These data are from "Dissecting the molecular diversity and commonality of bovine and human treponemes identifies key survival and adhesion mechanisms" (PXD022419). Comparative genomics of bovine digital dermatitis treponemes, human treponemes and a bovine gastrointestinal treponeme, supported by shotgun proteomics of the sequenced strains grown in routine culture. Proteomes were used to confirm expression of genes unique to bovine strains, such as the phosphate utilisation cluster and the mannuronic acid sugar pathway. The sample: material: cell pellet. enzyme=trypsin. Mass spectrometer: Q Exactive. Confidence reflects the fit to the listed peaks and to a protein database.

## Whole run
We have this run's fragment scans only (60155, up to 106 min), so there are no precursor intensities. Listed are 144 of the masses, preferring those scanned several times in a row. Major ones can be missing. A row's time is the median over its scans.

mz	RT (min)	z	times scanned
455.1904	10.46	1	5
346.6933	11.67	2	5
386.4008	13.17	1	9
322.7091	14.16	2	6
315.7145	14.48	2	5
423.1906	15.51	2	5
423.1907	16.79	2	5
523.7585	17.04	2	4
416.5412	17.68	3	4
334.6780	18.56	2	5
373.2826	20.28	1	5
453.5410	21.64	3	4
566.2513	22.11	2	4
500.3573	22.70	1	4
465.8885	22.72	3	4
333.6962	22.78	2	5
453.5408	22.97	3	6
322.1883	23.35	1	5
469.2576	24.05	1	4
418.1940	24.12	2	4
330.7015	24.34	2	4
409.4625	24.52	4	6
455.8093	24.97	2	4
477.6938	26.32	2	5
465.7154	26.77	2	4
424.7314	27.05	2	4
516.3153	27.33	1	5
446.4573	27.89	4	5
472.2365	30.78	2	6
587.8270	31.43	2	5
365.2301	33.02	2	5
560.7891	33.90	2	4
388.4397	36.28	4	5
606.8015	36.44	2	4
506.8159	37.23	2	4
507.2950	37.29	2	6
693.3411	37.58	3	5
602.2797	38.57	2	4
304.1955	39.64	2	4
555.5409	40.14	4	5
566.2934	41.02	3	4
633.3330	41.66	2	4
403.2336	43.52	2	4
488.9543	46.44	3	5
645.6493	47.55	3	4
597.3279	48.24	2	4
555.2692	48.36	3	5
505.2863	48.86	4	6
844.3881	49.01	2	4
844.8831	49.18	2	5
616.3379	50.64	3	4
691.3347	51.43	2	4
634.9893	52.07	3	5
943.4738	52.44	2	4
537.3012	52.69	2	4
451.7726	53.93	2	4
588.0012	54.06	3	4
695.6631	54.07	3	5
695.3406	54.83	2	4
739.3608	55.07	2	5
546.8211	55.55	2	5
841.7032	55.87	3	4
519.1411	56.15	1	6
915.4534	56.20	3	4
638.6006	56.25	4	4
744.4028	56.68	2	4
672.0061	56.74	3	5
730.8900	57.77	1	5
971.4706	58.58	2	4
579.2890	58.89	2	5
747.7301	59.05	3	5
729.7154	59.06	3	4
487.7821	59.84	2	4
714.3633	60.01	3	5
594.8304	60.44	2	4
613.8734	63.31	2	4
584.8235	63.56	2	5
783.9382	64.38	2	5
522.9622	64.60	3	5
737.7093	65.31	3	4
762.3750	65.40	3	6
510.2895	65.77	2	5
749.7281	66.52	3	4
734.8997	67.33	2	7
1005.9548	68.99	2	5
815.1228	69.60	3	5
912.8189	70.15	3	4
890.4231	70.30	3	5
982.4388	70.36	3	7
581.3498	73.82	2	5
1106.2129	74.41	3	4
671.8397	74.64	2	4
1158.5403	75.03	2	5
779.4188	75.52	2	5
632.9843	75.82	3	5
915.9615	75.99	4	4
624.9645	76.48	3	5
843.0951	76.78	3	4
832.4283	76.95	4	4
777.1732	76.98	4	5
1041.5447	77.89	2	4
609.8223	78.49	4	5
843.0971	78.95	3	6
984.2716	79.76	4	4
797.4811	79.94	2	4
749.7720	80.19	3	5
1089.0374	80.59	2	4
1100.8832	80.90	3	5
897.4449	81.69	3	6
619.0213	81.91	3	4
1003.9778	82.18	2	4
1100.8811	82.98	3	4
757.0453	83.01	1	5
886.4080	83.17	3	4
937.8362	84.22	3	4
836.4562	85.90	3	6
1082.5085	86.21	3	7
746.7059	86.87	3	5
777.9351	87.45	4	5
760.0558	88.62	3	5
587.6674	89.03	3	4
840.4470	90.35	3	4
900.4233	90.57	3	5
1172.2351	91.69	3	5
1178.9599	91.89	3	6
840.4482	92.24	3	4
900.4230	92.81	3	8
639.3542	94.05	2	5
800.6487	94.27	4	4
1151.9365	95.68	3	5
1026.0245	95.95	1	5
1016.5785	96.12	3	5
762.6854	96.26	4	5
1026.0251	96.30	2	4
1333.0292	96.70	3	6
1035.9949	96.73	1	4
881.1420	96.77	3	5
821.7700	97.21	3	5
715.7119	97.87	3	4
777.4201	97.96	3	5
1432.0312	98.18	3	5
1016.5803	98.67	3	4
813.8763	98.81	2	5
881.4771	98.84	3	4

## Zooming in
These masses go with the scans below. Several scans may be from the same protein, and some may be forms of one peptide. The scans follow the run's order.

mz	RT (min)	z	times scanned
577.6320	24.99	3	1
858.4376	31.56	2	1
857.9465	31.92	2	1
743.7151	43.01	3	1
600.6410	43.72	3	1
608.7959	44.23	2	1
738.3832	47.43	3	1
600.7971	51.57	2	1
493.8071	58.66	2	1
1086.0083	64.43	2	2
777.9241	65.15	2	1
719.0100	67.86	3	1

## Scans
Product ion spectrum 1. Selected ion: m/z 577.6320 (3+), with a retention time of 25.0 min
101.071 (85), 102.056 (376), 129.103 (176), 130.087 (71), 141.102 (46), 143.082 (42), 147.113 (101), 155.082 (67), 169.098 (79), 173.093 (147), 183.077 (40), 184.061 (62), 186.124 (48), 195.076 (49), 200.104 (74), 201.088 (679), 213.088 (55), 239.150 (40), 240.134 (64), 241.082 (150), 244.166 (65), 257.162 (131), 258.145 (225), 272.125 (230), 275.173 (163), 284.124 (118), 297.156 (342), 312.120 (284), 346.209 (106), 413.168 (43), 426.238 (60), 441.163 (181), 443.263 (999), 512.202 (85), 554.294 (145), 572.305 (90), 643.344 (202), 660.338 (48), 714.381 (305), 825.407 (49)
Annotated peaks:
* 101.07 = immonium Q
* 102.06 = immonium E
* 129.10 = y1-H2O
* 130.09 = y1-NH3
* 147.11 = y1
* 244.17 = y2
* 660.34 = b6
Peptide matches:
1. KIM(ox)EAAIENGQNATPK - 0.60
2. something else - 0.40
Source protein: Outer membrane protein beta-barrel domain-containing protein (FUT82_05695, A0AAE6M798, Treponema phagedenis), if the peptide is right

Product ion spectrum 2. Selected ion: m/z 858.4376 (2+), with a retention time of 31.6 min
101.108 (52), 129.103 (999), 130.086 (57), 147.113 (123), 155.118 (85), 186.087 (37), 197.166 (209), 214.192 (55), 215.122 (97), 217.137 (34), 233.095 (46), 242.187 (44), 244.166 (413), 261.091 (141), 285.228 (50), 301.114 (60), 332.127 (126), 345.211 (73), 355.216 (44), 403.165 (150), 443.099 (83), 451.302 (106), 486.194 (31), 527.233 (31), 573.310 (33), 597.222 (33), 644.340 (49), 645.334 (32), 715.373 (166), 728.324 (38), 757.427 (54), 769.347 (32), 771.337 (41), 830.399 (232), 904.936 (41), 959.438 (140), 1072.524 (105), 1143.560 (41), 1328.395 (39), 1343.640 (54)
Annotated peaks:
* 101.11 = a1
* 129.10 = y1-H2O
* 130.09 = y1-NH3
* 147.11 = y1
* 186.09 = internal GQ
* 214.19 = a2
* 233.10 = internal ME-CO
* 242.19 = b2
* 244.17 = y2
* 261.09 = internal ME
* 301.11 = internal N(deam)GQ
* 332.13 = internal MEA
* 345.21 = y3
* 355.22 = b3-H2O
* 403.17 = internal MEAA
* 573.31 = b5
* 644.34 = b6
* 715.37 = y7
* 757.43 = b7
* 830.40 = y8
* 959.44 = y9
* 1072.52 = y10
* 1143.56 = y11
* 1343.64 = y13
Peptide matches:
1. KIMEAAIEN(deam)GQNATPK - 0.98
Source protein: Outer membrane protein beta-barrel domain-containing protein (FUT82_05695, A0AAE6M798, Treponema phagedenis)

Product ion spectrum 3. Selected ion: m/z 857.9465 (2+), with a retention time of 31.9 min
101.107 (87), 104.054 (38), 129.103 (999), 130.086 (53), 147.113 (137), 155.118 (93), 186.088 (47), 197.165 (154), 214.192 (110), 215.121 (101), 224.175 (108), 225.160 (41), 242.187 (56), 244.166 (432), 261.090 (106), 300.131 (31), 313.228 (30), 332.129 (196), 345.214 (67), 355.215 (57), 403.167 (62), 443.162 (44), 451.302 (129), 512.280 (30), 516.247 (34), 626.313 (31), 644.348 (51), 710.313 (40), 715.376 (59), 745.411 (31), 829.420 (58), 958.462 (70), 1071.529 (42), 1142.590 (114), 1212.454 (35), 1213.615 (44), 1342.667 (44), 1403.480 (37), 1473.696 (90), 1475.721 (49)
Relative to scan 2, this peptide measures about 0.98 Da lighter. Shared peaks include that scan's b2, b6, y1, y2, y3 and y7. Moved by the same mass: scan 2's y8 to 829.42, y9 to 958.46, y11 to 1142.59, y13 to 1342.67.
Annotated peaks:
* 101.11 = a1
* 104.05 = immonium M
* 129.10 = y1-H2O
* 130.09 = y1-NH3
* 147.11 = y1
* 186.09 = internal GQ
* 214.19 = a2
* 224.18 = b2-H2O
* 225.16 = b2-NH3
* 242.19 = b2
* 244.17 = y2
* 261.09 = internal ME
* 300.13 = internal NGQ
* 332.13 = internal MEA
* 345.21 = y3
* 355.22 = b3-H2O
* 403.17 = internal MEAA
* 512.28 = y5-H2O
* 644.35 = b6
* 715.38 = y7
* 829.42 = y8
* 958.46 = y9
* 1142.59 = y11
* 1213.62 = y12
* 1342.67 = y13
* 1473.70 = y14
Peptide matches:
1. KIMEAAIENGQNATPK - 0.99
Source protein: Outer membrane protein beta-barrel domain-containing protein (FUT82_05695, A0AAE6M798, Treponema phagedenis)

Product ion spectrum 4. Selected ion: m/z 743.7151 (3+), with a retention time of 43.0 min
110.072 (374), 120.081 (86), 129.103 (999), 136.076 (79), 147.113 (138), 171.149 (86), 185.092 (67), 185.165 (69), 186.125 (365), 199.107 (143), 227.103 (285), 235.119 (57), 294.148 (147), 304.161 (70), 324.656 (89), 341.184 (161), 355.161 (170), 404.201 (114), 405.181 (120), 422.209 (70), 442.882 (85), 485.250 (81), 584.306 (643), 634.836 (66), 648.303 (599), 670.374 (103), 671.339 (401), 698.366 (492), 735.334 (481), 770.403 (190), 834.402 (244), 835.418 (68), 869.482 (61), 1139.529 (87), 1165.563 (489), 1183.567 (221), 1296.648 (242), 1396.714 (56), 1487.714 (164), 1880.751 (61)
Annotated peaks:
* 110.07 = immonium H
* 120.08 = immonium F
* 129.10 = y1-H2O
* 147.11 = y1
* 185.09 = internal SP
* 186.13 = b2
* 199.11 = b4-NH3²⁺
* 227.10 = internal PE
* 235.12 = internal HP
* 294.15 = y2
* 324.66 = y5²⁺
* 355.16 = internal PEQ
* 405.18 = y3-NH3
* 422.21 = y3
* 584.31 = y5-CH4SO
* 648.30 = y5
* 671.34 = y6-CH4SO
* 698.37 = b6
* 735.33 = y6
* 770.40 = y7-CH4SO
* 834.40 = y7
* 1165.56 = b11-H2O
* 1183.57 = b11
* 1296.65 = b12
Peptide matches:
1. GKIDFHPETGTLVVSPEQM(ox)K - 0.99
Source protein: Outer membrane protein beta-barrel domain-containing protein (FUT82_05695, A0AAE6M798, Treponema phagedenis)

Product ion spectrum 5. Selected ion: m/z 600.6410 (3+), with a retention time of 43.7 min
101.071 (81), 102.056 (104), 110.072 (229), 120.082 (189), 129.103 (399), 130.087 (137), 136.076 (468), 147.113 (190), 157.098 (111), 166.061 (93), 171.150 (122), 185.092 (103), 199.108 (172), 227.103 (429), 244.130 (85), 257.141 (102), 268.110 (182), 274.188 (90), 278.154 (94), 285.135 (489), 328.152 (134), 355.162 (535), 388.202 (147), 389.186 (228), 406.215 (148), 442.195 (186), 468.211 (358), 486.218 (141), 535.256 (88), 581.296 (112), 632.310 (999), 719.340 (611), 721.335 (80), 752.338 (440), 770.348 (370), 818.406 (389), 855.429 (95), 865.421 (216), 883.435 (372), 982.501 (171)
Annotated peaks:
* 101.07 = immonium Q
* 102.06 = immonium E
* 110.07 = immonium H
* 120.08 = immonium F
* 129.10 = y1-H2O
* 130.09 = y1-NH3
* 147.11 = y1
* 157.10 = internal SP-CO
* 185.09 = internal SP
* 199.11 = internal PE-CO
* 227.10 = internal PE
* 257.14 = a2
* 278.15 = y2
* 285.14 = b2
* 328.15 = internal PET
* 355.16 = internal PEQ
* 388.20 = y3-H2O
* 389.19 = y3-NH3
* 406.22 = y3
* 442.20 = internal SPEQ
* 486.22 = internal PETGT
* 535.26 = y4
* 632.31 = y5
* 719.34 = y6
* 752.34 = b7-H2O
* 770.35 = b7
* 818.41 = y7
* 865.42 = b8-H2O
* 883.44 = b8
* 982.50 = b9
Peptide matches:
1. FHPETGTLVVSPEQMK - 0.99
Source protein: Outer membrane protein beta-barrel domain-containing protein (FUT82_05695, A0AAE6M798, Treponema phagedenis)

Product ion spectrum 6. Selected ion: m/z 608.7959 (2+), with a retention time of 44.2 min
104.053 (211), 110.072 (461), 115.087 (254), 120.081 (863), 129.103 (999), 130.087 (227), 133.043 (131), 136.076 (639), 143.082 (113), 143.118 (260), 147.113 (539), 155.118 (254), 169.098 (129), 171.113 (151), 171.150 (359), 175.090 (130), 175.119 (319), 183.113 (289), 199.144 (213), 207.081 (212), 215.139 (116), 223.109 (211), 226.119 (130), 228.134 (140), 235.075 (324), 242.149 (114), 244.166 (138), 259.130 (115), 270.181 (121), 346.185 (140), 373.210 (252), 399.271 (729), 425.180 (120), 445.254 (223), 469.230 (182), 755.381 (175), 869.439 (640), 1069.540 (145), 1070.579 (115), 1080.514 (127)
Annotated peaks:
* 104.05 = immonium M
* 120.08 = immonium F
* 136.08 = immonium Y
* 175.12 = y1
* 207.08 = a2
* 235.08 = b2
* 346.19 = y3
* 425.18 = internal NFY
* 445.25 = y4
* 755.38 = y6
* 869.44 = y7
* 1069.54 = y9
Peptide matches:
1. M(ox)SINFYVNGR - 0.99
Source protein: Outer membrane protein beta-barrel domain-containing protein (FUT82_05695, A0AAE6M798, Treponema phagedenis)

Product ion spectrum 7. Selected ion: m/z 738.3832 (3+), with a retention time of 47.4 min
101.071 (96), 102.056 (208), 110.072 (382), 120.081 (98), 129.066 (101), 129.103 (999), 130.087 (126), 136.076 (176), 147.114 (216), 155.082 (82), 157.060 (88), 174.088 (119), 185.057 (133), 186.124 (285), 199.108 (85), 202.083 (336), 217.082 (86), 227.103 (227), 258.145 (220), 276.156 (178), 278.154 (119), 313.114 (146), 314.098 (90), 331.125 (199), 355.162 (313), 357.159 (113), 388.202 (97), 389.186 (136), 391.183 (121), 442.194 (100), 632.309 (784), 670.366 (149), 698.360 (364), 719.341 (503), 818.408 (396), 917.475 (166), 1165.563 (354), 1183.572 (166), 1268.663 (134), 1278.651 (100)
Against scan 4, the neutral mass is about 16.00 Da lighter. Recurring here: that scan's b2, b6, b11 and y1. Moved by the same mass: scan 4's y2 to 278.15, y5 to 632.31, y6 to 719.34, y7 to 818.41.
Annotated peaks:
* 101.07 = immonium Q
* 102.06 = immonium E
* 110.07 = immonium H
* 120.08 = immonium F
* 129.10 = y1-H2O
* 130.09 = y1-NH3
* 147.11 = y1
* 186.12 = b2
* 199.11 = b4-NH3²⁺
* 227.10 = internal PE
* 278.15 = y2
* 355.16 = internal PEQ
* 388.20 = y3-H2O
* 389.19 = y3-NH3
* 442.19 = internal SPEQ
* 632.31 = y5
* 670.37 = a6
* 698.36 = b6
* 719.34 = y6
* 818.41 = y7
* 917.48 = y8
* 1165.56 = b11-H2O
* 1183.57 = b11
* 1278.65 = b12-H2O
Peptide matches:
1. GKIDFHPETGTLVVSPEQMK - 0.90
Source protein: Outer membrane protein beta-barrel domain-containing protein (FUT82_05695, A0AAE6M798, Treponema phagedenis)

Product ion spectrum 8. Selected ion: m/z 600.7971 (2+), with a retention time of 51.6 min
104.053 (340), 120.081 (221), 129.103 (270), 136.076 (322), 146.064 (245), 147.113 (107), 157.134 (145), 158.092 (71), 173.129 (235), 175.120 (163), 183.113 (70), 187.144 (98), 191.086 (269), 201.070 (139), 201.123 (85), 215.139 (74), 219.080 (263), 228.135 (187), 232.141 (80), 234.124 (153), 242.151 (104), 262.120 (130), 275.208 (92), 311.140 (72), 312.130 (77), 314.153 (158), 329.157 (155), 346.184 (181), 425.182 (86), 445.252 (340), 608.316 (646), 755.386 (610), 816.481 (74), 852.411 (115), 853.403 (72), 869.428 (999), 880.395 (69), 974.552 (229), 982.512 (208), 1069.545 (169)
Against scan 6, the neutral mass is about 16.00 Da lighter. Shared peaks include that scan's y1, y3, y4, y6, y7 and y9. Shifted by that mass: scan 6's b2 to 219.08.
Annotated peaks:
* 104.05 = immonium M
* 120.08 = immonium F
* 136.08 = immonium Y
* 158.09 = y1-NH3
* 173.13 = internal SI-CO
* 175.12 = y1
* 183.11 = internal SI-H2O
* 191.09 = a2
* 201.07 = b2-H2O
* 201.12 = internal SI
* 219.08 = b2
* 228.14 = internal IN
* 232.14 = y2
* 234.12 = internal NF-CO
* 262.12 = internal NF
* 311.14 = internal FY
* 314.15 = b3-H2O
* 329.16 = y3-NH3
* 346.18 = y3
* 425.18 = internal NFY
* 445.25 = y4
* 608.32 = y5
* 755.39 = y6
* 869.43 = y7
* 982.51 = y8
* 1069.55 = y9
Peptide matches:
1. MSINFYVNGR - 0.99
Source protein: Outer membrane protein beta-barrel domain-containing protein (FUT82_05695, A0AAE6M798, Treponema phagedenis)

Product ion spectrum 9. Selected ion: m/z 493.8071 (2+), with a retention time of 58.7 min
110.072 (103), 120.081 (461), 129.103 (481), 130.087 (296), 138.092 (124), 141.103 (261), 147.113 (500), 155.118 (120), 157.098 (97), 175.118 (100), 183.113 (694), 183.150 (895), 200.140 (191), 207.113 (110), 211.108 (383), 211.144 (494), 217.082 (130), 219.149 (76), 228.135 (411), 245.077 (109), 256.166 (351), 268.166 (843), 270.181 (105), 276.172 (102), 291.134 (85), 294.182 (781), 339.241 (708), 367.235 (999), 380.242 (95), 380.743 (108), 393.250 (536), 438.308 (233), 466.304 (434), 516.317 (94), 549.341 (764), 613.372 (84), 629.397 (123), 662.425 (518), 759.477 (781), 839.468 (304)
Annotated peaks:
* 120.08 = immonium F
* 129.10 = y1-H2O
* 130.09 = y1-NH3
* 147.11 = y1
* 157.10 = internal GV
* 183.15 = internal PL-CO
* 200.14 = a2
* 211.11 = b2-NH3
* 211.14 = internal PL
* 228.14 = b2
* 256.17 = internal GVV
* 268.17 = internal PLG
* 270.18 = internal LGV
* 276.17 = y2-H2O
* 294.18 = y2
* 367.24 = internal PLGV
* 380.24 = y7²⁺
* 393.25 = y3
* 466.30 = internal PLGVV
* 549.34 = y5
* 613.37 = internal PLGVVF
* 662.43 = y6
* 759.48 = y7
Peptide matches:
1. INPLGVVFK - 0.99
Source protein: Outer membrane protein beta-barrel domain-containing protein (FUT82_05695, A0AAE6M798, Treponema phagedenis)

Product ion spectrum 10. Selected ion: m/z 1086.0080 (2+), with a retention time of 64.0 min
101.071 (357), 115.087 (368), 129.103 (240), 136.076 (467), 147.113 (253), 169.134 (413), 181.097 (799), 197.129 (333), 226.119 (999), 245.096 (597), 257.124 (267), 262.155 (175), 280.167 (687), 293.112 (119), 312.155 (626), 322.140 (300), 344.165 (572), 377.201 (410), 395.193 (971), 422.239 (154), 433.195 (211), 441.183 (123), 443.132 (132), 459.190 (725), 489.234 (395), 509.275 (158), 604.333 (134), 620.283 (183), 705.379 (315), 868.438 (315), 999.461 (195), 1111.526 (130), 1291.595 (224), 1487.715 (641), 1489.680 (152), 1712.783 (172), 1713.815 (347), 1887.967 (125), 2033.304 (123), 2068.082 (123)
Annotated peaks:
* 101.07 = immonium Q
* 129.10 = y1-H2O
* 136.08 = immonium Y
* 147.11 = y1
* 181.10 = b2-CH4SO
* 245.10 = b2
* 280.17 = b3-CH4SO
* 312.16 = internal PVD
* 344.17 = b3
* 377.20 = y3
* 395.19 = b4-CH4SO
* 422.24 = internal PQPV
* 441.18 = b4-H2O
* 459.19 = b4
* 489.23 = internal PVYE
* 604.33 = y5
* 705.38 = y6
* 868.44 = y7
* 1291.60 = y10
* 1487.72 = y12
Peptide matches:
1. M(ox)PVDPQPVYEMYTNLTEK - 0.99
Source protein: Outer membrane protein beta-barrel domain-containing protein (FUT82_05695, A0AAE6M798, Treponema phagedenis)

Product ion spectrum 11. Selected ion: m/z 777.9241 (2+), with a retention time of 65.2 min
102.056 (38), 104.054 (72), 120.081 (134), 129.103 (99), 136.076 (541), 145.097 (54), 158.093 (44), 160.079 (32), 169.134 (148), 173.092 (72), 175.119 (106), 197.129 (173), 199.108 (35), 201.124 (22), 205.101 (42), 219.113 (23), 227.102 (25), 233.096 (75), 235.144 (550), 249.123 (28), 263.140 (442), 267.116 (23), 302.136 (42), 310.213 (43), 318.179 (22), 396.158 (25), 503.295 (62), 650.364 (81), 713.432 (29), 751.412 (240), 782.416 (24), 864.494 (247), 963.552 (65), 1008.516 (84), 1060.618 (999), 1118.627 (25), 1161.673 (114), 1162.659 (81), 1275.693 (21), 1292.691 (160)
Annotated peaks:
* 104.05 = immonium M
* 120.08 = immonium F
* 136.08 = immonium Y
* 158.09 = y1-NH3
* 169.13 = internal PV-CO
* 175.12 = y1
* 197.13 = internal PV
* 199.11 = internal TP
* 205.10 = internal MT-CO
* 233.10 = internal MT
* 235.14 = a2
* 249.12 = internal TF
* 263.14 = b2
* 310.21 = internal PVI
* 396.16 = internal YMT
* 503.30 = y5
* 650.36 = y6
* 751.41 = y7
* 864.49 = y8
* 1060.62 = y10
* 1161.67 = y11
Peptide matches:
1. VYMTPVITFGTGLR - 0.99
Source protein: Outer membrane protein beta-barrel domain-containing protein (FUT82_05695, A0AAE6M798, Treponema phagedenis)

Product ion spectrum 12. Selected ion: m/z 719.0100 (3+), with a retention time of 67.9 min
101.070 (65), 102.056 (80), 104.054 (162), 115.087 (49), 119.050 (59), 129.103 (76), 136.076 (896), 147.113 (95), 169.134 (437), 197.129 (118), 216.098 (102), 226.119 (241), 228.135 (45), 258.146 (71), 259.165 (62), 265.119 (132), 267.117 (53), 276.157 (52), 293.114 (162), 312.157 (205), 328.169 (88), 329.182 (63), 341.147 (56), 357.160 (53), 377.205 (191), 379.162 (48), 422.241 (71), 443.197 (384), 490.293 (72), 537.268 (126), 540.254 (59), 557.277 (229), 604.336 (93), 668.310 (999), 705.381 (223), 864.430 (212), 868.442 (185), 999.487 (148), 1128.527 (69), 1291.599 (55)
Compared with scan 10, the neutral mass is about 15.99 Da lighter. Recurring here: that scan's y1, y3, y5, y6, y7 and y10. Shifted by that mass: scan 10's b3 to 328.17, b4 to 443.20.
Annotated peaks:
* 102.06 = immonium E
* 104.05 = immonium M
* 129.10 = y1-H2O
* 136.08 = immonium Y
* 147.11 = y1
* 169.13 = internal PV-CO
* 197.13 = internal PV
* 216.10 = internal TN
* 226.12 = internal PQ
* 228.14 = internal NL
* 258.15 = y2-H2O
* 265.12 = internal YT
* 276.16 = y2
* 293.11 = internal YE
* 312.16 = internal PVD
* 328.17 = b3
* 329.18 = internal TNL
* 341.15 = internal DPQ
* 377.21 = y3
* 379.16 = internal YTN
* 422.24 = internal PQPV
* 443.20 = b4
* 490.29 = y4
* 537.27 = internal PVDPQ
* 540.25 = b5
* 604.34 = y5
* 668.31 = b6
* 705.38 = y6
* 864.43 = b8
* 868.44 = y7
* 999.49 = y8
* 1128.53 = y9
* 1291.60 = y10
Peptide matches:
1. MPVDPQPVYEMYTNLTEK - 0.99
Source protein: Outer membrane protein beta-barrel domain-containing protein (FUT82_05695, A0AAE6M798, Treponema phagedenis)

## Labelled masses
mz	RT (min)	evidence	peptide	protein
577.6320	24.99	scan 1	KIM(ox)EAAIENGQNATPK (uncertain)	Outer membrane protein beta-barrel domain-containing protein (A0AAE6M798), if the peptide is right
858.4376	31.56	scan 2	KIMEAAIEN(deam)GQNATPK	Outer membrane protein beta-barrel domain-containing protein (A0AAE6M798)
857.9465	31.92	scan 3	KIMEAAIENGQNATPK	Outer membrane protein beta-barrel domain-containing protein (A0AAE6M798)
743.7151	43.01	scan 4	GKIDFHPETGTLVVSPEQM(ox)K	Outer membrane protein beta-barrel domain-containing protein (A0AAE6M798)
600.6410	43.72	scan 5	FHPETGTLVVSPEQMK	Outer membrane protein beta-barrel domain-containing protein (A0AAE6M798)
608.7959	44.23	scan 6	M(ox)SINFYVNGR	Outer membrane protein beta-barrel domain-containing protein (A0AAE6M798)
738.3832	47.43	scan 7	GKIDFHPETGTLVVSPEQMK	Outer membrane protein beta-barrel domain-containing protein (A0AAE6M798)
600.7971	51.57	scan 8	MSINFYVNGR	Outer membrane protein beta-barrel domain-containing protein (A0AAE6M798)
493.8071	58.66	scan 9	INPLGVVFK	Outer membrane protein beta-barrel domain-containing protein (A0AAE6M798)
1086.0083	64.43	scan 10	M(ox)PVDPQPVYEMYTNLTEK	Outer membrane protein beta-barrel domain-containing protein (A0AAE6M798)
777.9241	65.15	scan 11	VYMTPVITFGTGLR	Outer membrane protein beta-barrel domain-containing protein (A0AAE6M798)
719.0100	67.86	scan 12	MPVDPQPVYEMYTNLTEK	Outer membrane protein beta-barrel domain-containing protein (A0AAE6M798)

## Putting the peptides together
- Scans 2, 3, 4, 5, 6, 7, 8, 9, 10, 11 and 12: 7 peptides of Outer membrane protein beta-barrel domain-containing protein (FUT82_05695, A0AAE6M798, Treponema phagedenis). These scans cover residues 124-137, 145-172, 183-202, 204-212 and 248-263 of its 293 residues. Scan 1 may belong here too.